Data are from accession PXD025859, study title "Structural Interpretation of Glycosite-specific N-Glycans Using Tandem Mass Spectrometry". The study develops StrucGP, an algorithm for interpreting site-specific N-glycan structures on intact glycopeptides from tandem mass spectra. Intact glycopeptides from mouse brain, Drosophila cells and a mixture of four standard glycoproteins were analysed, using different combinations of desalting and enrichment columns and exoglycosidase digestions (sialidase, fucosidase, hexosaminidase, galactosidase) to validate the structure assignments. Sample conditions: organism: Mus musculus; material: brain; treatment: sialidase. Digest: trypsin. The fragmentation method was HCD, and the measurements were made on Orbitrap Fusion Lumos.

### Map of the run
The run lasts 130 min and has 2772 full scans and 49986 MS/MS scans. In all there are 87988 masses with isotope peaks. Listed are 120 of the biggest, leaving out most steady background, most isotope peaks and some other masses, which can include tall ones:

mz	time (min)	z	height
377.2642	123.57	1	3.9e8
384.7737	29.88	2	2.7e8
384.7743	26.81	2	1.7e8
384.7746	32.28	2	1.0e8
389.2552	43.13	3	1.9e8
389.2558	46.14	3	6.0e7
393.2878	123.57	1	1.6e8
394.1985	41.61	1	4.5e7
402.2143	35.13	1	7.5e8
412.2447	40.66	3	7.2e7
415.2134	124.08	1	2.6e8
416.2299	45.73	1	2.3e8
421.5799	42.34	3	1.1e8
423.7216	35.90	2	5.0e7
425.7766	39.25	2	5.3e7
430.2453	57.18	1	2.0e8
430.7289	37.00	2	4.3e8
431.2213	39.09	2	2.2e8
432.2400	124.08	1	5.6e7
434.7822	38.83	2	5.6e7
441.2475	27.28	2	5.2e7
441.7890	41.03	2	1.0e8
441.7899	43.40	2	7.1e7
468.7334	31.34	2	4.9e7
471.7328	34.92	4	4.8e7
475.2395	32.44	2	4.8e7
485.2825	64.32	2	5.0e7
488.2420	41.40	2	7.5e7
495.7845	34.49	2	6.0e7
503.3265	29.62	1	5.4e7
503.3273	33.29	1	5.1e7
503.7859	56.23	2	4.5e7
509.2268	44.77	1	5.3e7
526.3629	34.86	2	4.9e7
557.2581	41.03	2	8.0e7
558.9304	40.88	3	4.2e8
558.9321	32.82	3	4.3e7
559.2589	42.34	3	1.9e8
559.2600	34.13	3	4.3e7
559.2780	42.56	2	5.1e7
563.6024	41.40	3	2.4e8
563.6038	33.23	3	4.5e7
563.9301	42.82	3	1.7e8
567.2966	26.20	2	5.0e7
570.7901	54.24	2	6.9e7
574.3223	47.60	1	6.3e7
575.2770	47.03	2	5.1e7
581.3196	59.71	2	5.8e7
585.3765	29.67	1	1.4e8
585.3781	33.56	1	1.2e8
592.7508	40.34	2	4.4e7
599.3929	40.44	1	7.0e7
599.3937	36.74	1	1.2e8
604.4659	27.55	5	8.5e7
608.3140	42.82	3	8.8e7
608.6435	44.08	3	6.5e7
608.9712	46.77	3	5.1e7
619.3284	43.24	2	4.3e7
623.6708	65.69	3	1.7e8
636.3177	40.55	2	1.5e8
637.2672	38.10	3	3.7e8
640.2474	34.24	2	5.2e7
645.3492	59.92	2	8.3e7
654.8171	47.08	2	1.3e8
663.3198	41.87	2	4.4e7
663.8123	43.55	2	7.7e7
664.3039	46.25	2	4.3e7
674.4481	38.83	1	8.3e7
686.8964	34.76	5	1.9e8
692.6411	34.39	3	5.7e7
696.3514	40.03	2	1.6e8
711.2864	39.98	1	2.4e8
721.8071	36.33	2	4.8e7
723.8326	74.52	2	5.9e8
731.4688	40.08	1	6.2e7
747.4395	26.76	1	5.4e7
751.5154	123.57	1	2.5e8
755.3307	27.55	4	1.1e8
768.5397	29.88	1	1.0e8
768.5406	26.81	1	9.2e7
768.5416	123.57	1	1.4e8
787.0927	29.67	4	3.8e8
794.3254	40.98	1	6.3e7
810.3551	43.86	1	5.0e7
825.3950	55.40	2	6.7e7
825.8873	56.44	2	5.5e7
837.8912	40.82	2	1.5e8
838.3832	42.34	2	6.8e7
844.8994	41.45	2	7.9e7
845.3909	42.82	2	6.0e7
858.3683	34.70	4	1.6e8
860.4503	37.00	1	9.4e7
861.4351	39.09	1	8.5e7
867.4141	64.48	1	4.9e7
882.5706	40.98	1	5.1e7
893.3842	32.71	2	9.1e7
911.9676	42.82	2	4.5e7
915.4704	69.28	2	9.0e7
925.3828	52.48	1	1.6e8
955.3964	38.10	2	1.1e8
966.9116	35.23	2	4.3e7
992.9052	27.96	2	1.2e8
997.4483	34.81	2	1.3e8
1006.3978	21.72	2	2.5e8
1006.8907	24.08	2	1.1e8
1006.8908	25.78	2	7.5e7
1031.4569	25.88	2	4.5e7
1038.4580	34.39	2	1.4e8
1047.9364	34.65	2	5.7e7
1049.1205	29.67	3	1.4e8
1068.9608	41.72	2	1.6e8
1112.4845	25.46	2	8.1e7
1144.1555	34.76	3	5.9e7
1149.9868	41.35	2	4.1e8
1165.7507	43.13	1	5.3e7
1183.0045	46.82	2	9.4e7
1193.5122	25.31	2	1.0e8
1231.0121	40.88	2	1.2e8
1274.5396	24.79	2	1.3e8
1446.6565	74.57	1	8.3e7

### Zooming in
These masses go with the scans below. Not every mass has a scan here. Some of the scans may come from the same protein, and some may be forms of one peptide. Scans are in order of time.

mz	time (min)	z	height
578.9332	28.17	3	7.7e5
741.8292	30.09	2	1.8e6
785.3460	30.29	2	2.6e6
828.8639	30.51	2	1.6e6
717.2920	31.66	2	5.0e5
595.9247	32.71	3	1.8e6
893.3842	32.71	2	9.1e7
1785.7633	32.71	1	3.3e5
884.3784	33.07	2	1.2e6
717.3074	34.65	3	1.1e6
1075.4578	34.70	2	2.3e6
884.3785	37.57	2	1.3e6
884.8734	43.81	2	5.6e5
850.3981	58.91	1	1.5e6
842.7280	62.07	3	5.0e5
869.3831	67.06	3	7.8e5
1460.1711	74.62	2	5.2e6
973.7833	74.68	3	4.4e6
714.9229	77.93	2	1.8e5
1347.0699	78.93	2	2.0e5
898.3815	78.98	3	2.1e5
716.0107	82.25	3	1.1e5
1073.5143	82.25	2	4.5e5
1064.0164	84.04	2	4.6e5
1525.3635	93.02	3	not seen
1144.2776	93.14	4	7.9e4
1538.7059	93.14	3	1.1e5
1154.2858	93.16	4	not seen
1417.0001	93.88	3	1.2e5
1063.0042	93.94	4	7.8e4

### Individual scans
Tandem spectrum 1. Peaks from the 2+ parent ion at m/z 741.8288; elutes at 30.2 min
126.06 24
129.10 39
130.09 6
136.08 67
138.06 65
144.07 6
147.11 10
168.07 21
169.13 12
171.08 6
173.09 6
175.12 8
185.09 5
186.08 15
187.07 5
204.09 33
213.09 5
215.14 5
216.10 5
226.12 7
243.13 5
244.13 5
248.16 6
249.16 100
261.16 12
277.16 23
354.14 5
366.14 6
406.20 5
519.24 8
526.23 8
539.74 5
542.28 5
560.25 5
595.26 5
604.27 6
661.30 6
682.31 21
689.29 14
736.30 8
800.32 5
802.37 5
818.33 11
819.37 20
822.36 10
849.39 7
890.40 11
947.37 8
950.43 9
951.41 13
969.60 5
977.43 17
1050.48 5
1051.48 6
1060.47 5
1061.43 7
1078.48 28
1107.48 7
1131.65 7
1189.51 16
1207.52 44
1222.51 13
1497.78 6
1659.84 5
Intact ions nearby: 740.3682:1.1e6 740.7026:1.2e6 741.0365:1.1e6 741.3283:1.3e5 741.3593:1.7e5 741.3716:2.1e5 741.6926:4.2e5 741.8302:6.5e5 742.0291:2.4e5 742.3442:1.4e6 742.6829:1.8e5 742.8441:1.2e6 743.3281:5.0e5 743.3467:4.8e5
Peak labels:
y1 +K: 147.11
y2 +T: 248.16
y6: 736.30
y7 +I: 849.39
y8 +T: 950.43
y9 +T: 1051.48
y1-H2O: 129.10
y1-NH3: 130.09
First choice: ESTNTTIEDEDTK
Estimated confidence: 0.90

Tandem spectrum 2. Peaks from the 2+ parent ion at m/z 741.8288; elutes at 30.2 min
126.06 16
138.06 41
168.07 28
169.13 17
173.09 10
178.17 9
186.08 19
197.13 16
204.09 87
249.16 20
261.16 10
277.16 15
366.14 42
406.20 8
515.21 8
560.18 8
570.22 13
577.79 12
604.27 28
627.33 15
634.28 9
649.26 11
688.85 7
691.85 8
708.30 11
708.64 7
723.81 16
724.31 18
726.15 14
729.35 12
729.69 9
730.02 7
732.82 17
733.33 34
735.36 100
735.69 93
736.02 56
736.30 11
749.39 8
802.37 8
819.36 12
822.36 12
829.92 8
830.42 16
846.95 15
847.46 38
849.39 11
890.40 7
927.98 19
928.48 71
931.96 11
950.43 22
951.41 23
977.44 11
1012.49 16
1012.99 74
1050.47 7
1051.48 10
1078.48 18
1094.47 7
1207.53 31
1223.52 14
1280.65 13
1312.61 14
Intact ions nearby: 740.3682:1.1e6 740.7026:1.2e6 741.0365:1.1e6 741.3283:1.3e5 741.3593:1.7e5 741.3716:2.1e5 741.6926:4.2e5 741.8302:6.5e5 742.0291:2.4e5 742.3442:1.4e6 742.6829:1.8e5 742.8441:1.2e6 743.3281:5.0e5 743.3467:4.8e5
The same precursor as scan 1 and at about the same time. Recurring here: scan 1's y6, y7, y8 and y9.
Peak labels:
y6: 736.30
y7 +I: 849.39
y8 +T: 950.43
y9 +T: 1051.48
b5-H2O: 515.21
prec-H2O++: 732.82
First choice: ESTNTTIEDEDTK
Estimated confidence: 0.75

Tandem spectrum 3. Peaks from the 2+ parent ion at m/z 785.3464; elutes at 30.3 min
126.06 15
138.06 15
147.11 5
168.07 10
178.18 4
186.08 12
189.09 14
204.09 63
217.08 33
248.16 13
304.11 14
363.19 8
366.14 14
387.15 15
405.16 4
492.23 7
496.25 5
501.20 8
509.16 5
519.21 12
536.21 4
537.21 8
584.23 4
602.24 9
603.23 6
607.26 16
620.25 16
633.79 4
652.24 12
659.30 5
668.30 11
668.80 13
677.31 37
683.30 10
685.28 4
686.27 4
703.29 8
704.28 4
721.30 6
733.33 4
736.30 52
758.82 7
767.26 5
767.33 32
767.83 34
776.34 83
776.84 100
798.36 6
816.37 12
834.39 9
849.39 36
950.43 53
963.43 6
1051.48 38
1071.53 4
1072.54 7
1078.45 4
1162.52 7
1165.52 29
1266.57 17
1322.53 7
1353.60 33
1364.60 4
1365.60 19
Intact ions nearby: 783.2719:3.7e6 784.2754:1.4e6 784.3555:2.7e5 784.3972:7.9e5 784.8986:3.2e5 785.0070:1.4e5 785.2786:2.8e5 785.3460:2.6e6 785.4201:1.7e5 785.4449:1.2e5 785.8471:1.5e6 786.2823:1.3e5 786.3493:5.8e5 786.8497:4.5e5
Compared with scan 1, this peptide measures about 87.04 Da heavier. Shared peaks include scan 1's y1, y2, y6, y7, y8 and y9.
Peak labels:
y1 +K: 147.11
y2 +T: 248.16
y3 +D: 363.19
y4 +E: 492.23
y5 +D: 607.26
y6 +E: 736.30
y7 +I: 849.39
y8 +T: 950.43
y9 +T: 1051.48
y10 +N: 1165.52
y11 +T: 1266.57
y11++: 633.79
y12 +S: 1353.60
y12++: 677.31
b2 +SE: 217.08
b3 +S: 304.11
b4 +T: 405.16
b5 +N: 519.21
b6 +T: 620.25
b7 +T: 721.30
b8 +I: 834.39
b9 +E: 963.43
b10 +D: 1078.45
b12 +ED: 1322.53
y12-H2O++: 668.30
y12-NH3++: 668.80
b4-H2O: 387.15
b5-H2O: 501.20
b6-H2O: 602.24
b6-NH3: 603.23
b7-H2O: 703.29
b7-NH3: 704.28
b8-H2O: 816.37
a2: 189.09
prec-H2O++: 776.34
prec-NH3++: 776.84
First choice: SESTNTTIEDEDTK
Estimated confidence: 0.99

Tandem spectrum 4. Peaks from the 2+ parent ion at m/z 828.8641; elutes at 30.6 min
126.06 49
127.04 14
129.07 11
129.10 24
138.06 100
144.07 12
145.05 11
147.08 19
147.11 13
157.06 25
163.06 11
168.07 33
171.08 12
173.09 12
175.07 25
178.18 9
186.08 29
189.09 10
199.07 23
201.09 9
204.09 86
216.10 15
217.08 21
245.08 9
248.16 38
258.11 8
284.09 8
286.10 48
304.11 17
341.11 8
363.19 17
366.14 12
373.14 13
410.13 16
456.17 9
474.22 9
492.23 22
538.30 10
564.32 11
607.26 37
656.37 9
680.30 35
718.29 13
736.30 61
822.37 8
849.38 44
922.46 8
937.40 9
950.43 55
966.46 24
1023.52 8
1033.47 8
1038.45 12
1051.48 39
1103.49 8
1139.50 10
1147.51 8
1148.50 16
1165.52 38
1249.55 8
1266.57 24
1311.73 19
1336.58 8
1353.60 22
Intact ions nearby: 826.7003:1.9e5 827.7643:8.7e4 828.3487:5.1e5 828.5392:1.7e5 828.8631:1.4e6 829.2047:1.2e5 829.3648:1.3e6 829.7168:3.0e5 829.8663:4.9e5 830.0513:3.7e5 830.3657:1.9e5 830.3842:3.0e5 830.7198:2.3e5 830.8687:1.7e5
Compared with scan 3, the neutral mass is about 87.04 Da heavier. Recurring here: scan 3's y5, y6, y7, y8, y9, y10, y11 and y12. Shifted by that mass: that scan's b2 to 304.11 (b3 here).
Peak labels:
y1 +K: 147.11
y2 +T: 248.16
y3 +D: 363.19
y4 +E: 492.23
y5 +D: 607.26
y6 +E: 736.30
y7 +I: 849.38
y8 +T: 950.43
y9 +T: 1051.48
y10 +N: 1165.52
y11 +T: 1266.57
y12 +S: 1353.60
b2 +SS: 175.07
b3 +E: 304.11
y1-H2O: 129.10
y4-H2O: 474.22
y6-H2O: 718.29
y9-H2O: 1033.47
y10-H2O: 1147.51
y10-NH3: 1148.50
y11-NH3: 1249.55
y12-NH3: 1336.58
b2-H2O: 157.06
b3-H2O: 286.10
b4-H2O: 373.14
a2: 147.08
int(ST-H2O): 171.08
int(ST): 189.09
int(SE-H2O): 199.07
int(TN): 216.10
int(SE): 217.08
int(ED): 245.08
First choice: SSESTNTTIEDEDTK
Estimated confidence: 0.99

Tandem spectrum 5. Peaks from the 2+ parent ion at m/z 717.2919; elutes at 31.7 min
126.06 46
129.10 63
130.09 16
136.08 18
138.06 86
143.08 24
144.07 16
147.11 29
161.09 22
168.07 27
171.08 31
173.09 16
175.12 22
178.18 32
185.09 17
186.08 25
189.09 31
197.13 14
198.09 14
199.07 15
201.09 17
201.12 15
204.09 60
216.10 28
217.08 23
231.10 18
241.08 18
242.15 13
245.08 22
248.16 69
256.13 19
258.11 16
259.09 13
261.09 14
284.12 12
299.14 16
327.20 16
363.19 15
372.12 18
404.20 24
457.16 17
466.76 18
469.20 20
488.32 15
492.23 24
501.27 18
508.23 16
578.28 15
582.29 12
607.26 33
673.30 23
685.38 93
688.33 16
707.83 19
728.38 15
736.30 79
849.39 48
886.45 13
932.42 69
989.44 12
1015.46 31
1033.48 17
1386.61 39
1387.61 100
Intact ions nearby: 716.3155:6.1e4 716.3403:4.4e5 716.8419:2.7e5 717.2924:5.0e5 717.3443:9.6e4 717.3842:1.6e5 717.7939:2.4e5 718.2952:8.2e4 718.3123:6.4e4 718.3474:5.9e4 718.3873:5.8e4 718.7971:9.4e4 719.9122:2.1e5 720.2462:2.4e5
Compared with scan 1, this peptide measures about 49.07 Da lighter. The peaks in common include that scan's y1, y2, y6 and y7.
Peak labels:
y1 +K: 147.11
y2 +T: 248.16
y3 +D: 363.19
y4 +E: 492.23
y5 +D: 607.26
y6 +E: 736.30
y7 +I: 849.39
b2 +ST: 189.09
y1-H2O: 129.10
y1-NH3: 130.09
y8-H3PO4: 932.42
y9-H3PO4: 1033.48
b2-H2O: 171.08
a2: 161.09
First choice: STNTT(+79.97)IEDEDTK
Estimated confidence: 0.80
Runners-up: STNT(+79.97)TIEDEDTK - 0.15
The doubt is over which residue is modified.

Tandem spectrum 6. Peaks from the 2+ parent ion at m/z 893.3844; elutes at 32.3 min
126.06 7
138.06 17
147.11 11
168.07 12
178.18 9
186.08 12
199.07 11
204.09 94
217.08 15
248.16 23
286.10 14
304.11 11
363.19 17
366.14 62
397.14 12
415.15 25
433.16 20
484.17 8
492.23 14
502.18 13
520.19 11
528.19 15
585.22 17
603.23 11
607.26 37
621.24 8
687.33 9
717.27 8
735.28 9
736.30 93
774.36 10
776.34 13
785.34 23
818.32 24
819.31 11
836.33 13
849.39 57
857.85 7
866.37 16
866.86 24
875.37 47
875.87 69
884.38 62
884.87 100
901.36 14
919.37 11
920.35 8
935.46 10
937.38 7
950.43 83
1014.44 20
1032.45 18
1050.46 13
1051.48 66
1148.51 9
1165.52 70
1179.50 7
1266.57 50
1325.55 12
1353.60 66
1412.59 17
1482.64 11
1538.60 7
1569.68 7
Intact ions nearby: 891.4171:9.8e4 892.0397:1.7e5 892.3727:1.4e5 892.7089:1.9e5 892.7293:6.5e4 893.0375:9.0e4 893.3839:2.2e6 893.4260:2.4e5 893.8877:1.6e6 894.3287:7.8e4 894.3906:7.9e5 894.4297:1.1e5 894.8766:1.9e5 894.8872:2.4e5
Relative to scan 4, this peptide measures about 129.04 Da heavier. Recurring here: scan 4's y5, y6, y7, y8, y9, y10, y11 and y12. Moved by the same mass: scan 4's b2 to 304.11 (b3 here), b3 to 433.16 (b4 here).
Peak labels:
y1 +K: 147.11
y2 +T: 248.16
y3 +D: 363.19
y4 +E: 492.23
y5 +D: 607.26
y6 +E: 736.30
y7 +I: 849.39
y8 +T: 950.43
y9 +T: 1051.48
y10 +N: 1165.52
y11 +T: 1266.57
y12 +S: 1353.60
y13 +E: 1482.64
y14 +S: 1569.68
y14++: 785.34
b2 +ES: 217.08
b3 +S: 304.11
b4 +E: 433.16
b5 +S: 520.19
b6 +T: 621.24
b7 +N: 735.28
b8 +T: 836.33
b9 +T: 937.38
b10 +I: 1050.46
b11 +E: 1179.50
b14 +DED: 1538.60
y10-NH3: 1148.51
y14-H2O++: 776.34
b2-H2O: 199.07
b3-H2O: 286.10
b4-H2O: 415.15
b5-H2O: 502.18
b6-H2O: 603.23
b7-H2O: 717.27
b8-H2O: 818.32
b9-H2O: 919.37
b9-NH3: 920.35
b10-H2O: 1032.45
prec-H2O++: 884.38
prec-NH3++: 884.87
First choice: ESSESTNTTIEDEDTK
Estimated confidence: 0.98

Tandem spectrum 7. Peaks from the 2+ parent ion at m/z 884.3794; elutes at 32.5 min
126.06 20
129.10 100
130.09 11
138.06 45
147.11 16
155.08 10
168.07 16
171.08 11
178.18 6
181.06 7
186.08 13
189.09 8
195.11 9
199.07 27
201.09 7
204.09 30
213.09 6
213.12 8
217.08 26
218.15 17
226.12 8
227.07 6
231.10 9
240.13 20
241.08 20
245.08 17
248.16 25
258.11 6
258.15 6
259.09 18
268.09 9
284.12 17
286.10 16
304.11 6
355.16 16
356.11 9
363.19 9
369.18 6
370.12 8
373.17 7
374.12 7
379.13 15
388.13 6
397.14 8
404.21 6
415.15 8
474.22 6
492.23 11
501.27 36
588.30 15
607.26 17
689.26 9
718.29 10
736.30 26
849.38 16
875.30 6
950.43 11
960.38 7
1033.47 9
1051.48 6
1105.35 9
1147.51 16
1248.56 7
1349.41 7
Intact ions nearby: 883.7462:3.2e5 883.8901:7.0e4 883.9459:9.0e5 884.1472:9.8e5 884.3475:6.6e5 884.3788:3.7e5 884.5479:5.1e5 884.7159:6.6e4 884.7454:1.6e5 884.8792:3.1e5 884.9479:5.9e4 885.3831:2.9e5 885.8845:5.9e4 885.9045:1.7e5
Compared with scan 6, this peptide measures about 18.01 Da lighter. The peaks in common include scan 6's y1, y2, y3, y4, y5, y6, y7 and y8. Shifted by that mass: that scan's y9 to 1033.47, y10 to 1147.51, y11 to 1248.56.
Peak labels:
y1 +K: 147.11
y2 +T: 248.16
y3 +D: 363.19
y4 +E: 492.23
y5 +D: 607.26
y6 +E: 736.30
y7 +I: 849.38
y8 +T: 950.43
y9 +T(-18.01): 1033.47
y10 +N: 1147.51
y11 +T: 1248.56
b2 +ES: 217.08
b3 +S: 304.11
y1-H2O: 129.10
y1-NH3: 130.09
y4-H2O: 474.22
y6-H2O: 718.29
b2-H2O: 199.07
b3-H2O: 286.10
b4-H2O: 415.15
a2: 189.09
int(EDE-H2O): 356.11
int(EDE): 374.12
First choice: ESSESTNT(-18.01)TIEDEDTK
Estimated confidence: 0.60
Runners-up: ESSEST(-18.01)NTTIEDEDTK - 0.05; ESSE(-18.01)STNTTIEDEDTK - 0.05; ESS(-18.01)ESTNTTIEDEDTK - 0.05
The doubt is over which residue is modified.

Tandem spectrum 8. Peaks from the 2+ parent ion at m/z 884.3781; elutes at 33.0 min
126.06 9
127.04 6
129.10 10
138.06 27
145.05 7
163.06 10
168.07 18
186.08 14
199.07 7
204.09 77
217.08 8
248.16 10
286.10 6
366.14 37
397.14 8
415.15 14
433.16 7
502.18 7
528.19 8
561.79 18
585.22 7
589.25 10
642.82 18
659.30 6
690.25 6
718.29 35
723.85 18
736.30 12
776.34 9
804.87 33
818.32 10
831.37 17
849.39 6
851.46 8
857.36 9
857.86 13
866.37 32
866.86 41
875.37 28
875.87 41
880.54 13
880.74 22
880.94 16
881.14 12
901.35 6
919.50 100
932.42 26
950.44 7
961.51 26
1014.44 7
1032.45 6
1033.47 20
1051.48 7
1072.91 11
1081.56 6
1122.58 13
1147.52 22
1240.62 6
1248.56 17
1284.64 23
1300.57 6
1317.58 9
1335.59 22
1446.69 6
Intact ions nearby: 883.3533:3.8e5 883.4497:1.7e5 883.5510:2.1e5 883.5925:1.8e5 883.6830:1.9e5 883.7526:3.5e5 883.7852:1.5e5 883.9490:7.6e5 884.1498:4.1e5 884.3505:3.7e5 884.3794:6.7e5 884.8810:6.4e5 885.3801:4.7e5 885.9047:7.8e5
Peak labels: no assignments
First choice: unknown

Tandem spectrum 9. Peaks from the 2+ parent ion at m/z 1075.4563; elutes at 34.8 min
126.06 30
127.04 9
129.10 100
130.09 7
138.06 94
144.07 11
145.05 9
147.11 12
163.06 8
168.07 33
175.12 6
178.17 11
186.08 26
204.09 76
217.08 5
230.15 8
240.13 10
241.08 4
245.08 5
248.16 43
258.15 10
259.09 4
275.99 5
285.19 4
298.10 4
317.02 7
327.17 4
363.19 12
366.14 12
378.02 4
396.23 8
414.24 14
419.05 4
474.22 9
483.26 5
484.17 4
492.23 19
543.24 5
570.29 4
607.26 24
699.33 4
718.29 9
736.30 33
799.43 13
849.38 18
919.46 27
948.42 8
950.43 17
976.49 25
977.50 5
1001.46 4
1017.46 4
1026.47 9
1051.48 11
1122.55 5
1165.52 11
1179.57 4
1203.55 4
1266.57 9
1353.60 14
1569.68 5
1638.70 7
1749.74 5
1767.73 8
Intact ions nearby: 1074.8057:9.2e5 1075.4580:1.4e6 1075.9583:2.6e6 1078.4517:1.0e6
Compared with scan 6, the neutral mass is about 364.14 Da heavier. Recurring here: that scan's y6, y7, y8, y9, y10, y11, y12 and y14.
Peak labels:
y1 +K: 147.11
y2 +T: 248.16
y3 +D: 363.19
y4 +E: 492.23
y5 +D: 607.26
y6 +E: 736.30
y7 +I: 849.38
y8 +T: 950.43
y9 +T: 1051.48
y10 +N: 1165.52
y11 +T: 1266.57
y12 +S: 1353.60
y14 +SE: 1569.68
b3 +GVK: 285.19
b4 +E: 414.24
y1-NH3: 130.09
y2-H2O: 230.15
y4-H2O: 474.22
y6-H2O: 718.29
y15-H3PO4: 1638.70
y16-H3PO4: 1767.73
y17-H3PO4++: 948.42
b4-H2O: 396.23
b5-H3PO4: 483.26
b6-H3PO4: 570.29
b7-H3PO4: 699.33
b10-H3PO4: 1001.46
b12-H3PO4: 1203.55
a2: 129.10
prec-H3PO4++: 1026.47
int(SE): 217.08
int(KE-H2O): 240.13
int(ED): 245.08
int(KE): 258.15
First choice: GVKES(+79.97)SESTNTTIEDEDTK
Estimated confidence: 0.95
Runners-up: GVKESS(+79.97)ESTNTTIEDEDTK - 0.05
The doubt is over which residue is modified.

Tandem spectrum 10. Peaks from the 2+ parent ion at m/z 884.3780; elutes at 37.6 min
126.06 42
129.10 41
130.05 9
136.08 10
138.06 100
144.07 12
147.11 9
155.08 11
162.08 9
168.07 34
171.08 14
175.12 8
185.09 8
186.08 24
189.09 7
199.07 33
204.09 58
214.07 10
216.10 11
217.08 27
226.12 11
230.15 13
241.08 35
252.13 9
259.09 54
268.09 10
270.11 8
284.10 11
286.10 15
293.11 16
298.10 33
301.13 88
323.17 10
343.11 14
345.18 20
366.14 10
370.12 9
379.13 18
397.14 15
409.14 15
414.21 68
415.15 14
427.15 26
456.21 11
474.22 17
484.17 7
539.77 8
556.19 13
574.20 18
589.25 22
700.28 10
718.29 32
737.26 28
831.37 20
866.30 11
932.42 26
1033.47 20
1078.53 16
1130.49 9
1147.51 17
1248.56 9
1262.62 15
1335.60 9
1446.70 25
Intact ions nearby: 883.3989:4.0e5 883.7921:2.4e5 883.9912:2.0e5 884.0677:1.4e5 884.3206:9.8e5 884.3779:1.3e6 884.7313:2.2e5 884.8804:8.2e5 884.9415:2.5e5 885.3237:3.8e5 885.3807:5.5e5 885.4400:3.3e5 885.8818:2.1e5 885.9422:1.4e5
Against scan 6, the neutral mass is about 18.01 Da lighter. The peaks in common include that scan's b2 and y1. Shifted by that mass: that scan's y2 to 230.15, y3 to 345.18, y4 to 474.22, y5 to 589.25, y6 to 718.29.
Peak labels:
y1 +K: 147.11
y2 +T(-18.01): 230.15
y3 +D: 345.18
y4 +E: 474.22
y5 +D: 589.25
y6 +E: 718.29
y7 +I: 831.37
y8 +T: 932.42
y9 +T: 1033.47
y10 +N: 1147.51
y11 +T: 1248.56
y12 +S: 1335.60
b2 +ES: 217.08
y1-H2O: 129.10
y4-H2O: 456.21
y6-H2O: 700.28
y10-NH3: 1130.49
b2-H2O: 199.07
b3-H2O: 286.10
b4-H2O: 415.15
a2: 189.09
First choice: ESSESTNTTIEDEDT(-18.01)K
Estimated confidence: 0.80
Runners-up: ESSESTNTTIEDED(-18.01)TK - 0.10
The doubt is over which residue is modified.

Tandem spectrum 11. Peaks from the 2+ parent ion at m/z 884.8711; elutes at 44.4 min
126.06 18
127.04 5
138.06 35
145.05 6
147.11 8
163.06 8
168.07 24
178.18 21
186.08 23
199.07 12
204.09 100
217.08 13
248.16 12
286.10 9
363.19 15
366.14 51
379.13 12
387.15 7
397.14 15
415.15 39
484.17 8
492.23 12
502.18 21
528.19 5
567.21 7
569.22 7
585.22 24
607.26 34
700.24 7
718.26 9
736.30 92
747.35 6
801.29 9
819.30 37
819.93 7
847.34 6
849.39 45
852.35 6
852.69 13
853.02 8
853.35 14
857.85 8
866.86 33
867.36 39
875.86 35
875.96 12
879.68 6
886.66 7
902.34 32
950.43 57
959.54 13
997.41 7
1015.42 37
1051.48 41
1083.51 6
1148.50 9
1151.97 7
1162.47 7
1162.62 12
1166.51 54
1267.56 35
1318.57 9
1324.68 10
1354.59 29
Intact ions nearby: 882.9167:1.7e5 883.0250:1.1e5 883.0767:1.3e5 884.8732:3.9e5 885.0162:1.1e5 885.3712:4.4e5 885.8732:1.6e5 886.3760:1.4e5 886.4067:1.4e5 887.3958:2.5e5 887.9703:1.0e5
Compared with scan 6, this peptide measures about 17.03 Da lighter. Recurring here: scan 6's y2, y3, y4, y5, y6, y7, y8 and y9. Shifted by that mass: scan 6's b7 to 718.26, b8 to 819.30, b11 to 1162.47, y10 to 1148.50.
Peak labels:
y1 +K: 147.11
y2 +T: 248.16
y3 +D: 363.19
y4 +E: 492.23
y5 +D: 607.26
y6 +E: 736.30
y7 +I: 849.39
y8 +T: 950.43
y9 +T: 1051.48
y10 +N(-17.03): 1148.50
b2 +ES: 217.08
b7: 718.26
b8 +T: 819.30
b11 +TIE: 1162.47
y12-H2O: 1318.57
b2-H2O: 199.07
b3-H2O: 286.10
b4-H2O: 415.15
b5-H2O: 502.18
b7-H2O: 700.24
b8-H2O: 801.29
b9-H2O: 902.34
b10-H2O: 1015.42
prec-H2O++: 875.86
int(STN(-17.03)T): 387.15
First choice: ESSESTN(-17.03)TTIEDEDTK
Estimated confidence: 0.75

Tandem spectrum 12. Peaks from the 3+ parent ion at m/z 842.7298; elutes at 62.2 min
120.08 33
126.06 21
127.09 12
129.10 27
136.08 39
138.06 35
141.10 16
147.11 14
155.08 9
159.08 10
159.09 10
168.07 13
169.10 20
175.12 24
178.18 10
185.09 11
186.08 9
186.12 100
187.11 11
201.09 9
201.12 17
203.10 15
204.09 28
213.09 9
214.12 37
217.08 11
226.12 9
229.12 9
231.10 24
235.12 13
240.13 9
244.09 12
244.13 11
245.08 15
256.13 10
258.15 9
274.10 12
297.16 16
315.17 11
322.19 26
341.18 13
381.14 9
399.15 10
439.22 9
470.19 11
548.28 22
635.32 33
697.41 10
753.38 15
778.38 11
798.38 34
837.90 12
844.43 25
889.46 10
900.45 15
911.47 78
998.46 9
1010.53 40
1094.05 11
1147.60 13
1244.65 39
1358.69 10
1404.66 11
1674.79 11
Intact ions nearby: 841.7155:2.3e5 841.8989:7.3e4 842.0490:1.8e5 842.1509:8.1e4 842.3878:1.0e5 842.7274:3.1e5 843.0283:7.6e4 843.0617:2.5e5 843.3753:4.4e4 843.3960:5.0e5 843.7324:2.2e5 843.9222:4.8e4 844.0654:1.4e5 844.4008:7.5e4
Peak labels:
y1 +R: 175.12
y2 +F: 322.19
y3++ +E: 226.12
y4 +P: 548.28
y5 +S: 635.32
y6 +Y: 798.38
y7 +L: 911.47
y8 +V: 1010.53
y9 +H: 1147.60
y10 +P: 1244.65
y11 +N: 1358.69
y15: 1674.79
y15++: 837.90
y18++ +SSF: 998.46
b2 +NV: 214.12
b3 +T: 315.17
b3-H2O: 297.16
a2: 186.12
int(SP): 185.09
int(VT): 201.12
int(TE-CO): 203.10
int(TE-H2O): 213.09
int(ES): 217.08
int(TE): 231.10
int(PH): 235.12
imm F: 120.08
imm Y: 136.08
First choice: NVTESSSFSGGDNPHVLYSPEFR
Estimated confidence: 0.99

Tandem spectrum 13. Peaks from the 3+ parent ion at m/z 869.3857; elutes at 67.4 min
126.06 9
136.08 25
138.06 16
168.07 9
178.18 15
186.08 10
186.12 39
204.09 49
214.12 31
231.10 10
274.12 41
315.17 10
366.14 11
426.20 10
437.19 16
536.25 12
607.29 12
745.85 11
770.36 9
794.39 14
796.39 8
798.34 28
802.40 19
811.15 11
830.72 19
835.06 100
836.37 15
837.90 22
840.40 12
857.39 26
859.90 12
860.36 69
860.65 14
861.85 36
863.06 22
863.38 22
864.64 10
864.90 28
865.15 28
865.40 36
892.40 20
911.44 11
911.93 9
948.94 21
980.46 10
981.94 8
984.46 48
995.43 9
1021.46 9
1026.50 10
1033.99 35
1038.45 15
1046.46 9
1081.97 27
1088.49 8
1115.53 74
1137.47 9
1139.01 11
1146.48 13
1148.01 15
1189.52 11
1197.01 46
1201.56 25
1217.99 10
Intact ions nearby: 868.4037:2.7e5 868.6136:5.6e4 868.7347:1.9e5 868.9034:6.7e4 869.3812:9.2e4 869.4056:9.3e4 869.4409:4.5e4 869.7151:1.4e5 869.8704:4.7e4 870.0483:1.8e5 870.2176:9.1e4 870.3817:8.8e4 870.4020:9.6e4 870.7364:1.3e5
Peak labels:
y14++: 794.39
y15++ +S: 837.90
y16++ +F: 911.44
y18++ +SS(+79.97): 1038.45
y19++ +S: 1081.97
y20++ +E: 1146.48
y21++ +T: 1197.01
y21+++: 798.34
b2 +NV: 214.12
b3 +T: 315.17
y20-H2O++: 1137.47
b4-H2O: 426.20
a2: 186.12
prec-H2O+++: 863.38
imm Y: 136.08
First choice: NVTESSS(+79.97)FSGGDNPHVLYSPEFR
Estimated confidence: 0.30
Runners-up: NVTESS(+79.97)SFSGGDNPHVLYSPEFR - 0.25; NVTESSSFSGGDNPHVLYS(+79.97)PEFR - 0.10; NVTESSSFSGGDNPHVLY(+79.97)SPEFR - 0.05
The doubt is over which residue is modified.

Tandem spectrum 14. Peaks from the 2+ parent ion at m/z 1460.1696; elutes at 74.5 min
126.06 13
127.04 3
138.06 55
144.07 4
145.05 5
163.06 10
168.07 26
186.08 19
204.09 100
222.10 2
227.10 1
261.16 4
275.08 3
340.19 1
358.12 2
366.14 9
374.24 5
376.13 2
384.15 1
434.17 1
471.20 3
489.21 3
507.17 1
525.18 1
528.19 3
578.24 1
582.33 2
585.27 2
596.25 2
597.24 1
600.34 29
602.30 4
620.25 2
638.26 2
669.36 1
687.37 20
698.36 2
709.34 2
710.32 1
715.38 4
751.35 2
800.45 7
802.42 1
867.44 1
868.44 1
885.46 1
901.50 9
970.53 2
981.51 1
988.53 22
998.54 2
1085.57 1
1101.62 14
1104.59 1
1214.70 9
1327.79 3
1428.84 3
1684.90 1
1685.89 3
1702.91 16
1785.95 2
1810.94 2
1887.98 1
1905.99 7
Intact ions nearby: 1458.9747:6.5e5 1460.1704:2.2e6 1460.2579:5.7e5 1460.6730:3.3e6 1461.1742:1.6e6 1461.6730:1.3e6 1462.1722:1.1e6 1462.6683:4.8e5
Peak labels:
y3 +GGK: 261.16
y4 +L: 374.24
y6 +PE: 600.34
y7 +S: 687.37
y8 +L: 800.45
y9 +T: 901.50
y10 +S: 988.53
y11 +L: 1101.62
y12 +L: 1214.70
y13 +L: 1327.79
y14 +T: 1428.84
b2 +NC(+57.02): 275.08
b3 +T: 376.13
b4 +L: 489.21
b5 +L: 602.30
b6 +L: 715.38
b7 +S: 802.42
y6-H2O: 582.33
y7-H2O: 669.36
y10-H2O: 970.53
b3-H2O: 358.12
b4-H2O: 471.20
b5-NH3: 585.27
b6-NH3: 698.36
b8-H2O: 885.46
b9-H2O: 998.54
b10-H2O: 1085.57
HexNAc fragment oxonium: 138.06
HexNAc fragment oxonium: 144.07
HexNAc-2H2O oxonium: 168.07
HexNAc-H2O oxonium: 186.08
HexNAc oxonium: 204.09
HexHexNAc oxonium: 366.14
Hex2HexNAc oxonium: 528.19
Y0: 1702.91
Y1: 1905.99
int(PE): 227.10
int(PEL): 340.19
First choice: N(+1216.42)C(+57.02)TLLLSTLSPELGGK
Estimated confidence: 0.90

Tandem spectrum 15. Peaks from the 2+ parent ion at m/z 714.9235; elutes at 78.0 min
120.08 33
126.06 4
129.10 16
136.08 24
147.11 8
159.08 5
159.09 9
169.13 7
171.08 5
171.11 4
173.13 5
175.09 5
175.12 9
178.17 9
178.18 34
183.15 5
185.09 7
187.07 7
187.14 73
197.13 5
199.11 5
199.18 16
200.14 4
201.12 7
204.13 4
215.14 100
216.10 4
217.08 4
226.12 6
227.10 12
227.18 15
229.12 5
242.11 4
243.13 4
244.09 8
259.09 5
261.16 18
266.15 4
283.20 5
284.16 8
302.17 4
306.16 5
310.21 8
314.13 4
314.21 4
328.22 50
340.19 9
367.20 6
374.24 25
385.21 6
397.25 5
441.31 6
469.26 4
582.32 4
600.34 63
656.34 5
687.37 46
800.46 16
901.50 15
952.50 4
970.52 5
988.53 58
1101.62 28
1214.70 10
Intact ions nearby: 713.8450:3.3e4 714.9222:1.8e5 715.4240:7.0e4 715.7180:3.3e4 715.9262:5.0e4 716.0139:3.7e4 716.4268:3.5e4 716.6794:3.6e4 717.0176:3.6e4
Peak labels:
y1 +K: 147.11
y2 +G: 204.13
y3 +G: 261.16
y4 +L: 374.24
y6 +PE: 600.34
y7 +S: 687.37
y8 +L: 800.46
y9 +T: 901.50
y10 +S: 988.53
y11 +L: 1101.62
y12 +L: 1214.70
b2 +TL: 215.14
b3 +L: 328.22
b4 +L: 441.31
y1-H2O: 129.10
y6-H2O: 582.32
y10-H2O: 970.52
b2-H2O: 197.13
b3-H2O: 310.21
a2: 187.14
int(LG): 171.11
int(LS-CO): 173.13
int(SP): 185.09
int(PE-CO): 199.11
int(LL-CO): 199.18
int(LS): 201.12
int(PE): 227.10
int(LL): 227.18
int(EL): 243.13
int(LST-H2O): 284.16
int(LST): 302.17
int(SPE): 314.13
int(LLS): 314.21
int(PEL): 340.19
First choice: TLLLSTLSPELGGK
Estimated confidence: 0.99

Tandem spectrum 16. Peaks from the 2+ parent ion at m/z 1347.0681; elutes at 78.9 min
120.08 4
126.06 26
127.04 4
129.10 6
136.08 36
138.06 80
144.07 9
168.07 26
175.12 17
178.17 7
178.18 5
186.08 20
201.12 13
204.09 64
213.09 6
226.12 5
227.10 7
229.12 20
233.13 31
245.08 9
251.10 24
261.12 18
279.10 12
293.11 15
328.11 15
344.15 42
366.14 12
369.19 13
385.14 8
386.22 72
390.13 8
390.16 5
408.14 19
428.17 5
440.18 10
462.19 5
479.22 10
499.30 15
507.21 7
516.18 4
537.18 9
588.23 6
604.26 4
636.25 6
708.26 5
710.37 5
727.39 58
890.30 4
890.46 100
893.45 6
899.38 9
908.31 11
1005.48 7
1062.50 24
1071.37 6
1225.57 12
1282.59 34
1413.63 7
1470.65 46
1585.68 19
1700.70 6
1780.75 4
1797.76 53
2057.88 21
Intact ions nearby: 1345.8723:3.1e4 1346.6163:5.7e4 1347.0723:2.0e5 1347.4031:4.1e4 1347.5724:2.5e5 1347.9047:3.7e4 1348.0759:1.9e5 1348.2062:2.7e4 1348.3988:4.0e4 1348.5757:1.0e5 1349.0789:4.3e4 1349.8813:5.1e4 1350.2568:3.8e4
Peak labels:
y1 +R: 175.12
y3 +PN: 386.22
y4 +L: 499.30
y6 +PM: 727.39
y7 +Y: 890.46
y8 +D: 1005.48
y9 +G: 1062.50
y10 +Y: 1225.57
y11 +G: 1282.59
y12 +M: 1413.63
y13 +G: 1470.65
y14 +D: 1585.68
y15 +D: 1700.70
y16 +P: 1797.76
y16++: 899.38
y18 +PY: 2057.88
b2 +VE: 229.12
b3 +D: 344.15
b4 +Y: 507.21
b5 +E: 636.25
y3-NH3: 369.19
y6-NH3: 710.37
a2: 201.12
a4: 479.22
int(PD): 213.09
int(EP): 227.10
int(PY-CO): 233.13
int(ED): 245.08
int(DY-CO): 251.10
int(PY): 261.12
int(DY): 279.10
int(YE): 293.11
int(PDD): 328.11
int(PDDG): 385.14
int(EDY-H2O): 390.13
int(EDY): 408.14
int(PDDGM): 516.18
int(EDYE): 537.18
int(PYPDD): 588.23
imm Y: 136.08
First choice: VEDYEPYPDDGMGYGDYPMLPNR
Estimated confidence: 0.99

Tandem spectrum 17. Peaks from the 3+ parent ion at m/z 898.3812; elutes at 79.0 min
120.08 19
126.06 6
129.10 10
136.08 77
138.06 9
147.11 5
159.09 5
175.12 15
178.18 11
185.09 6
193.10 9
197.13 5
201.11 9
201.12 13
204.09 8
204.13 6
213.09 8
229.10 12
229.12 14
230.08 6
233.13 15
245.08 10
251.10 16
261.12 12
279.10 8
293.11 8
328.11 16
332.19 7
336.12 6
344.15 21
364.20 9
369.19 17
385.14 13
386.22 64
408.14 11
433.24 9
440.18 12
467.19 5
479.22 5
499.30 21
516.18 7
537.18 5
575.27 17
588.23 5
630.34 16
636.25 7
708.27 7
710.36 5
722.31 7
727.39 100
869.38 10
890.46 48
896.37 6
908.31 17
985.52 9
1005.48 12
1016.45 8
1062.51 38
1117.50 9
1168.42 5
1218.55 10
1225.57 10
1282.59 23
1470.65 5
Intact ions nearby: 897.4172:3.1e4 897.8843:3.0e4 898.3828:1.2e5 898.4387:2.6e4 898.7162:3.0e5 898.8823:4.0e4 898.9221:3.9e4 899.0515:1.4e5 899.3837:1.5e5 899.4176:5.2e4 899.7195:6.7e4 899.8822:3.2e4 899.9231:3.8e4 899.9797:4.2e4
The same neutral mass as scan 16, in a different charge state and at about the same time. Shared peaks include that scan's y4, y6, y7, y8, y9, y10, y11 and y13.
Peak labels:
y1 +R: 175.12
y3 +PN: 386.22
y4 +L: 499.30
y5 +M: 630.34
y6 +P: 727.39
y6++: 364.20
y7 +Y: 890.46
y8 +D: 1005.48
y9 +G: 1062.51
y10 +Y: 1225.57
y11 +G: 1282.59
y13 +GM: 1470.65
b2 +VE: 229.12
b3 +D: 344.15
b5 +YE: 636.25
b7 +PY: 896.37
y3-NH3: 369.19
y6-NH3: 710.36
a2: 201.12
int(PD-CO): 185.09
int(PM-CO): 201.11
int(PD): 213.09
int(PM): 229.10
int(PY-CO): 233.13
int(ED): 245.08
int(DY-CO): 251.10
int(PY): 261.12
int(DY): 279.10
int(YE): 293.11
int(PDD): 328.11
int(YGD): 336.12
int(PDDG): 385.14
int(EDY): 408.14
int(PDDGM): 516.18
int(EDYE): 537.18
int(PYPDD): 588.23
imm Y: 136.08
First choice: VEDYEPYPDDGMGYGDYPMLPNR
Estimated confidence: 0.99

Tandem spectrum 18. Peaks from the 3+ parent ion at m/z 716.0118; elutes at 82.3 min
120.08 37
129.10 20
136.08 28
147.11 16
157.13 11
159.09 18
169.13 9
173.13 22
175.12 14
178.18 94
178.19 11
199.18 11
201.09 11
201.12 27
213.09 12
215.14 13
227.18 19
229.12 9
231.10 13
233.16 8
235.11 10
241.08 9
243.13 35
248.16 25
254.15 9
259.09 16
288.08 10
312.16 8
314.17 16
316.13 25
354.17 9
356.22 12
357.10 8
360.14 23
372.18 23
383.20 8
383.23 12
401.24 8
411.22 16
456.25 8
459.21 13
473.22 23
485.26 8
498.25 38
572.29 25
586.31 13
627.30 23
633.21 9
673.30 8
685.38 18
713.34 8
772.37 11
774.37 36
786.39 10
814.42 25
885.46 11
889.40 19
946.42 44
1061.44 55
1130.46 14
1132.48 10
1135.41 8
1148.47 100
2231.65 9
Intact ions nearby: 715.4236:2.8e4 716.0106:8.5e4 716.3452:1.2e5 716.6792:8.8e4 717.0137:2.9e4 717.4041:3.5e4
Peak labels:
y1 +K: 147.11
y2 +T: 248.16
y3 +Y: 411.22
y4 +S: 498.25
y5 +E: 627.30
y6 +F: 774.37
y7 +D: 889.40
y8 +G: 946.42
y9 +N(+0.98): 1061.44
y10 +S: 1148.47
b2 +VT: 201.12
b4 +EQ(+0.98): 459.21
b5 +L: 572.29
b6 +I: 685.38
b7 +E: 814.42
b8 +A: 885.46
y1-H2O: 129.10
y10-H2O: 1130.46
b3-H2O: 312.16
a2: 173.13
int(LI-CO): 199.18
int(EA): 201.09
int(TE-H2O): 213.09
int(Q(+0.98)L-CO): 215.14
int(LI): 227.18
int(TE): 231.10
int(EQ(+0.98)-H2O): 241.08
int(Q(+0.98)L): 243.13
int(EQ(+0.98)): 259.09
int(N(+0.98)GD): 288.08
int(IEA): 314.17
int(EQ(+0.98)L-H2O): 354.17
int(Q(+0.98)LI): 356.22
int(TEQ(+0.98)): 360.14
int(EQ(+0.98)L): 372.18
int(TEQ(+0.98)L): 473.22
int(EQ(+0.98)LI): 485.26
imm F: 120.08
imm Y: 136.08
First choice: VTEQ(+0.98)LIEAISN(+0.98)GDFESYTK
Estimated confidence: 0.99

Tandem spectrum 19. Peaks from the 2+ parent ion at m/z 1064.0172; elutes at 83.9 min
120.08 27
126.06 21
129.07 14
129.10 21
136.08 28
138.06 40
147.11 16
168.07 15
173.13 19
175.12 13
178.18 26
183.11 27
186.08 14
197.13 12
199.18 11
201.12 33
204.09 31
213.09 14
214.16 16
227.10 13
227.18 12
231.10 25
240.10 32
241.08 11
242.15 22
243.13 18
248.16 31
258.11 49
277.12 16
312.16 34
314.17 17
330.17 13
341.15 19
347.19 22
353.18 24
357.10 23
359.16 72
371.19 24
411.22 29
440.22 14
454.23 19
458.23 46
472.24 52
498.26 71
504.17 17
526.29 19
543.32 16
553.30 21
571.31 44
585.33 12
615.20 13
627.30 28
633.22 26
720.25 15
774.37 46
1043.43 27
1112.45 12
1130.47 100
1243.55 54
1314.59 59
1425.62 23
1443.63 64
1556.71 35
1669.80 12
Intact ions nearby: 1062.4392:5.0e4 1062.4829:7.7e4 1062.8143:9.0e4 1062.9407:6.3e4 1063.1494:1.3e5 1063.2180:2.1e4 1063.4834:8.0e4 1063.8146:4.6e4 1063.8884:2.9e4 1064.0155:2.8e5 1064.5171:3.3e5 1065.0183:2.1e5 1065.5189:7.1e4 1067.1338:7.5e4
Against scan 18, the neutral mass is about 18.99 Da lighter. The peaks in common include that scan's b2, y1, y2, y3, y4, y5 and y6.
Peak labels:
y1 +K: 147.11
y2 +T: 248.16
y3 +Y: 411.22
y4 +S: 498.26
y5 +E: 627.30
y6 +F: 774.37
y9 +N(-17.03)GD: 1043.43
y10 +S: 1130.47
y11 +I: 1243.55
y12 +A: 1314.59
y13 +E: 1443.63
y14 +I: 1556.71
y15 +L: 1669.80
b2 +VT: 201.12
b3 +E: 330.17
b4 +Q: 458.23
b5 +L: 571.31
y1-H2O: 129.10
y10-H2O: 1112.45
y13-H2O: 1425.62
b2-H2O: 183.11
b3-H2O: 312.16
b4-H2O: 440.22
b5-H2O: 553.30
a2: 173.13
a5: 543.32
int(LI-CO): 199.18
int(TE-H2O): 213.09
int(QL-CO): 214.16
int(LI): 227.18
int(TE): 231.10
int(EQ-H2O): 240.10
int(QL): 242.15
int(IE): 243.13
int(EQ): 258.11
int(FE): 277.12
int(IEA): 314.17
int(TEQ-H2O): 341.15
int(EQL-H2O): 353.18
int(SN(-17.03)GD): 357.10
int(TEQ): 359.16
int(EQL): 371.19
int(TEQL): 472.24
imm F: 120.08
imm Y: 136.08
First choice: VTEQLIEAISN(-17.03)GDFESYTK
Estimated confidence: 0.70

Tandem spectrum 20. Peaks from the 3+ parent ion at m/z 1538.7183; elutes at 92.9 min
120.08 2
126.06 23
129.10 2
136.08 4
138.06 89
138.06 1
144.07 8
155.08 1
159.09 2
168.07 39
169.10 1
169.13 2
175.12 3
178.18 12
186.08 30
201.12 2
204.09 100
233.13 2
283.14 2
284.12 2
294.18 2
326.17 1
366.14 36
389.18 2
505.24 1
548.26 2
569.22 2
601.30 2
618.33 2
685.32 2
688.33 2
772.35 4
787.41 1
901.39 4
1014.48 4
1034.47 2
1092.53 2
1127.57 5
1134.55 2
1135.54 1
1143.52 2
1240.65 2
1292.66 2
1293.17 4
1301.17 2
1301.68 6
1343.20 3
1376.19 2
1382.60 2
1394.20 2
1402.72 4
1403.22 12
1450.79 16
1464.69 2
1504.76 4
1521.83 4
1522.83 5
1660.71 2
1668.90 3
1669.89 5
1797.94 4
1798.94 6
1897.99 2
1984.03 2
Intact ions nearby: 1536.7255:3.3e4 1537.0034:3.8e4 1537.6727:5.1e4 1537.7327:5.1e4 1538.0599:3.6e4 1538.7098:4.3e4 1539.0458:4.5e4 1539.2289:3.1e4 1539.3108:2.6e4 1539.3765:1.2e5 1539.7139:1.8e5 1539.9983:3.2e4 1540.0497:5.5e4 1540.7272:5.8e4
Peak labels:
y1 +R: 175.12
y5: 548.26
y6 +H: 685.32
y7 +S: 772.35
y8 +E: 901.39
y9 +L: 1014.48
y10 +L: 1127.57
y11 +I: 1240.65
y13 +PI: 1450.79
y14 +A: 1521.83
y15 +F: 1668.90
y16 +E: 1797.94
y18 +SV: 1984.03
b5: 505.24
b6 +L: 618.33
b2-H2O: 155.08
b6-NH3: 601.30
b7-NH3: 688.33
b11-NH3: 1134.55
HexNAc fragment oxonium: 138.06
HexNAc fragment oxonium: 144.07
HexNAc-2H2O oxonium: 168.07
HexNAc-H2O oxonium: 186.08
HexNAc oxonium: 204.09
HexHexNAc oxonium: 366.14
Y0++: 1301.17
Y1++: 1402.72
int(AP): 169.10
int(LS): 201.12
imm F: 120.08
Y1++ isotope: 1403.22
y14 isotope: 1522.83
y15 isotope: 1669.89
y16 isotope: 1798.94
First choice: ATAFNLSVEFAPIILLESHC(+57.02)AAAR, glycosylated (about 2013 Da of glycan, composition uncertain)
Estimated confidence: 0.90

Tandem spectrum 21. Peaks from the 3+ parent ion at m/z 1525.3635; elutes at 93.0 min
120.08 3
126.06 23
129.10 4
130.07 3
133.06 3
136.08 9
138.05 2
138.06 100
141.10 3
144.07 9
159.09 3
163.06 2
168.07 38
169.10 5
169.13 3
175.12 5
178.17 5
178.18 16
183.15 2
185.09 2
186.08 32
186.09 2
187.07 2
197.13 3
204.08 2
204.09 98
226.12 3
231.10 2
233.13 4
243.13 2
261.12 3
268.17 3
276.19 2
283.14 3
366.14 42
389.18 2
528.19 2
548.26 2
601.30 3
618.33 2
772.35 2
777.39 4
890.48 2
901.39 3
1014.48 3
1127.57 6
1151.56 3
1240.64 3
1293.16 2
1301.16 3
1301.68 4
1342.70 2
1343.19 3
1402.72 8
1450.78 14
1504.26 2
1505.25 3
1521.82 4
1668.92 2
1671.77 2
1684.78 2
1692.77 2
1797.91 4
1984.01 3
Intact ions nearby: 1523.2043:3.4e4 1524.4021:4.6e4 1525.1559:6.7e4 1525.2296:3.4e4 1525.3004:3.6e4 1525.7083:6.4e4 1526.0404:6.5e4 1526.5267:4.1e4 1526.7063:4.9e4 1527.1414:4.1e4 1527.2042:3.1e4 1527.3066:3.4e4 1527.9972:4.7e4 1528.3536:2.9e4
Peak labels:
y1 +R: 175.12
y5: 548.26
y7 +SH: 772.35
y8 +E: 901.39
y9 +L: 1014.48
y10 +L: 1127.57
y11 +I: 1240.64
y13 +PI: 1450.78
y14 +A: 1521.82
y15 +F: 1668.92
y16 +E: 1797.91
y18 +SV: 1984.01
b6: 618.33
b11: 1151.56
y16-H2O++: 890.48
b3-H2O: 226.12
b6-NH3: 601.30
HexNAc fragment oxonium: 138.06
HexNAc fragment oxonium: 144.07
HexNAc-2H2O oxonium: 168.07
HexNAc-H2O oxonium: 186.08
HexNAc oxonium: 204.09
HexHexNAc oxonium: 366.14
Hex2HexNAc oxonium: 528.19
Y0++: 1301.16
Y1++: 1402.72
Y2++: 1504.26
int(AP-CO): 141.10
int(AP): 169.10
int(LE): 243.13
imm F: 120.08
First choice: ATAFNLSVEFAPIILLESHC(+57.02)AAAR, glycosylated (about 1972 Da of glycan, composition uncertain), taking the precursor as the M+1 isotope peak
Estimated confidence: 0.90

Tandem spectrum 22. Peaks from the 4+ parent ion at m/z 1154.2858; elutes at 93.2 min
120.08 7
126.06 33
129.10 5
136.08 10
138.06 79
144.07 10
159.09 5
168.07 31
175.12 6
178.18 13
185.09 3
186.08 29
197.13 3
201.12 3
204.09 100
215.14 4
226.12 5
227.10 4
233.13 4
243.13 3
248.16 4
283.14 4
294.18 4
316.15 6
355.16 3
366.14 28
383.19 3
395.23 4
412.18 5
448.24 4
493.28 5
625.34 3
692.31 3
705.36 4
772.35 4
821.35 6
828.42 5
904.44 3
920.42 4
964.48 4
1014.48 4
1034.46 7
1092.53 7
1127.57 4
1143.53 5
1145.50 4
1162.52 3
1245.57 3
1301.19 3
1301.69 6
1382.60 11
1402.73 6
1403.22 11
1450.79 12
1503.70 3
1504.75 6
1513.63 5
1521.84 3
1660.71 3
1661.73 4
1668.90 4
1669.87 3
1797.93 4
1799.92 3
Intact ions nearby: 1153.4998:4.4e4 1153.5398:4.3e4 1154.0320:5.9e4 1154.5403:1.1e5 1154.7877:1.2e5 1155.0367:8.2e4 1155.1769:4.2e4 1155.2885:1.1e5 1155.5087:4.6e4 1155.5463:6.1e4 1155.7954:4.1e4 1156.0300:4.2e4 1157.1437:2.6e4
Peak labels:
y1 +R: 175.12
y7: 772.35
y9 +LE: 1014.48
y10 +L: 1127.57
y13 +PII: 1450.79
y14 +A: 1521.84
y15 +F: 1668.90
y16 +E: 1797.93
b7: 705.36
b3-H2O: 226.12
HexNAc fragment oxonium: 138.06
HexNAc fragment oxonium: 144.07
HexNAc-2H2O oxonium: 168.07
HexNAc-H2O oxonium: 186.08
HexNAc oxonium: 204.09
HexHexNAc oxonium: 366.14
Y0++: 1301.19
Y1++: 1402.73
int(LS): 201.12
int(LE-CO): 215.14
int(LE): 243.13
int(SVE): 316.15
imm F: 120.08
Y0++ isotope: 1301.69
Y1++ isotope: 1403.22
First choice: ATAFNLSVEFAPIILLESHC(+57.02)AAAR carrying about 2013 Da of N-glycan of unsettled composition
Estimated confidence: 0.90

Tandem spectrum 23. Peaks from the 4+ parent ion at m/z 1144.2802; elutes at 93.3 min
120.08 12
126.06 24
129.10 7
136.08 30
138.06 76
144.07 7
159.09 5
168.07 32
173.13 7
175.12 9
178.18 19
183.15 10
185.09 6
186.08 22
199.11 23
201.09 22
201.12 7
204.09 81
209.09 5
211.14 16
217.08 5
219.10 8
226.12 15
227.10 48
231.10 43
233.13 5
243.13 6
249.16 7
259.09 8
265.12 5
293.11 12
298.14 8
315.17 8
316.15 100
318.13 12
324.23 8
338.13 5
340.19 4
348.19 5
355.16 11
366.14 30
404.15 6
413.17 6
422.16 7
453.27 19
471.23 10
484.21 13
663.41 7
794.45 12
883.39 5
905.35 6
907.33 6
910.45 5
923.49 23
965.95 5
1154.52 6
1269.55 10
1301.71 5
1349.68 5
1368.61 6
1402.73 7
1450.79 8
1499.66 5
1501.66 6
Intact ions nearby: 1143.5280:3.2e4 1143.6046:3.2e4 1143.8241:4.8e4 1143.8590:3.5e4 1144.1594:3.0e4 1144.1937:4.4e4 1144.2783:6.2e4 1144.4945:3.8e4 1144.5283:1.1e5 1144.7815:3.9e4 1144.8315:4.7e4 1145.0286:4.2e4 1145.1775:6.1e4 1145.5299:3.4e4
Peak labels: no assignments
First choice: not identified

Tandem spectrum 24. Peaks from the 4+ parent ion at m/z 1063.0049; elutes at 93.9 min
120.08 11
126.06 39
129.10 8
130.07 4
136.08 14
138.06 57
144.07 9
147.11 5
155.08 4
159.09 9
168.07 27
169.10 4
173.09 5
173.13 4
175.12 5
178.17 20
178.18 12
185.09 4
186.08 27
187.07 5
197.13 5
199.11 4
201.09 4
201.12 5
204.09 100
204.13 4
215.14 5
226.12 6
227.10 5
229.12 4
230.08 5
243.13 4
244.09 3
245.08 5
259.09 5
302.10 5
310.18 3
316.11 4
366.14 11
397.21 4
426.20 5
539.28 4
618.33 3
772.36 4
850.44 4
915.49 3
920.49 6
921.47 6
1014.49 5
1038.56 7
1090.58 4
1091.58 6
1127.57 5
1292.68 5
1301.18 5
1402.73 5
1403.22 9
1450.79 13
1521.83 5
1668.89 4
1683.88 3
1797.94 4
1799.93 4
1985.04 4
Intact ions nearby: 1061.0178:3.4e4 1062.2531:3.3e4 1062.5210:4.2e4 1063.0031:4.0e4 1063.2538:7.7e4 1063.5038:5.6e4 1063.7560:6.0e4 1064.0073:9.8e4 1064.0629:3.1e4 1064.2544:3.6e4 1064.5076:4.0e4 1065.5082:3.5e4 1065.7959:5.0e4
Peak labels:
y1 +R: 175.12
y7: 772.36
y9 +LE: 1014.49
y10 +L: 1127.57
y13 +PII: 1450.79
y14 +A: 1521.83
y15 +F: 1668.89
y16 +E: 1797.94
b2 +AT: 173.09
b6: 618.33
b2-H2O: 155.08
b3-H2O: 226.12
HexNAc fragment oxonium: 138.06
HexNAc fragment oxonium: 144.07
HexNAc-2H2O oxonium: 168.07
HexNAc-H2O oxonium: 186.08
HexNAc oxonium: 204.09
HexHexNAc oxonium: 366.14
Y0++: 1301.18
Y1++: 1402.73
int(AP): 169.10
int(LS-CO): 173.13
int(LS): 201.12
int(LE-CO): 215.14
int(VE): 229.12
int(LE): 243.13
imm F: 120.08
Y1++ isotope: 1403.22
First choice: ATAFNLSVEFAPIILLESHC(+57.02)AAAR carrying about 1648 Da of N-glycan of unsettled composition
Estimated confidence: 0.90

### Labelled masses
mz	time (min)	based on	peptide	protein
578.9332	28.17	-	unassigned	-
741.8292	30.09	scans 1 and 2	ESTNTTIEDEDTK	Camk2a
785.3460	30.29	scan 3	SESTNTTIEDEDTK	Camk2a
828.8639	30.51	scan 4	SSESTNTTIEDEDTK	Camk2a
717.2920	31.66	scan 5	STNTT(+79.97)IEDEDTK (site uncertain)	Camk2a
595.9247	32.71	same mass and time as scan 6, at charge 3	ESSESTNTTIEDEDTK	Camk2a
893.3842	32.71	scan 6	ESSESTNTTIEDEDTK	Camk2a
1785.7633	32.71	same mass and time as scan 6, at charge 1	ESSESTNTTIEDEDTK	Camk2a
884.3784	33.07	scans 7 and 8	ESSESTNT(-18.01)TIEDEDTK (uncertain)	Camk2a, if the peptide is right
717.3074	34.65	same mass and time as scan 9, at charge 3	GVKES(+79.97)SESTNTTIEDEDTK (site uncertain)	Camk2a
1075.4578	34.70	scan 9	GVKES(+79.97)SESTNTTIEDEDTK (site uncertain)	Camk2a
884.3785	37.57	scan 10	ESSESTNTTIEDEDT(-18.01)K (site uncertain)	Camk2a
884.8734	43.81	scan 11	ESSESTN(-17.03)TTIEDEDTK (uncertain)	Camk2a, if the peptide is right
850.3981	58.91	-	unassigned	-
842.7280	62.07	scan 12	NVTESSSFSGGDNPHVLYSPEFR	Mag
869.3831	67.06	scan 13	NVTESSS(+79.97)FSGGDNPHVLYSPEFR (only a guess)	Mag, if the peptide is right
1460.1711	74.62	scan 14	N(+1216.42)C(+57.02)TLLLSTLSPELGGK	Mag
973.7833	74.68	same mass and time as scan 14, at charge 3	N(+1216.42)C(+57.02)TLLLSTLSPELGGK	Mag
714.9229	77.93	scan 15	TLLLSTLSPELGGK	Mag
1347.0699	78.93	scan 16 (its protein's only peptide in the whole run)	VEDYEPYPDDGMGYGDYPMLPNR	Ndufb8 (rests on one peptide)
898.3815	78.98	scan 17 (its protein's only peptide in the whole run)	VEDYEPYPDDGMGYGDYPMLPNR	Ndufb8 (rests on one peptide)
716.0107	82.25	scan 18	VTEQ(+0.98)LIEAISN(+0.98)GDFESYTK	Camk2a
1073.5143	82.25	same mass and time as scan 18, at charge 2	VTEQ(+0.98)LIEAISN(+0.98)GDFESYTK	Camk2a
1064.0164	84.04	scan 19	VTEQLIEAISN(-17.03)GDFESYTK (uncertain)	Camk2a, if the peptide is right
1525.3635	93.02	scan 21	ATAFNLSVEFAPIILLESHC(+57.02)AAAR plus an N-glycan near 1972 Da; its composition is open, taking the precursor as the M+1 isotope peak	Mag
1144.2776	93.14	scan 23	unassigned	-
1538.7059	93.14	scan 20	ATAFNLSVEFAPIILLESHC(+57.02)AAAR with an N-glycan of about 2013 Da, composition not settled	Mag
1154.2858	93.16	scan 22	ATAFNLSVEFAPIILLESHC(+57.02)AAAR carrying about 2013 Da of N-glycan of unsettled composition	Mag
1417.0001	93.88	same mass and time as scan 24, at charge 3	ATAFNLSVEFAPIILLESHC(+57.02)AAAR plus an N-glycan near 1648 Da; its composition is open	Mag
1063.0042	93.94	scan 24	ATAFNLSVEFAPIILLESHC(+57.02)AAAR carrying about 1648 Da of N-glycan of unsettled composition	Mag

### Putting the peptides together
- Scans 1, 3, 4, 5, 6, 9, 10 and 18: 7 peptides of Calcium/calmodulin-dependent protein kinase type II subunit alpha (Camk2a, P11798). These scans cover residues 326-344 and 353-371 of its 478 residues. Scans 2, 7, 11 and 19 may belong here too.
- Scans 12, 14, 15, 20, 21, 22 and 24: 4 peptides of Myelin-associated glycoprotein (Mag, P20917). These scans cover residues 99-114, 402-425 and 541-563 of its 627 residues. Scan 13 may belong here too.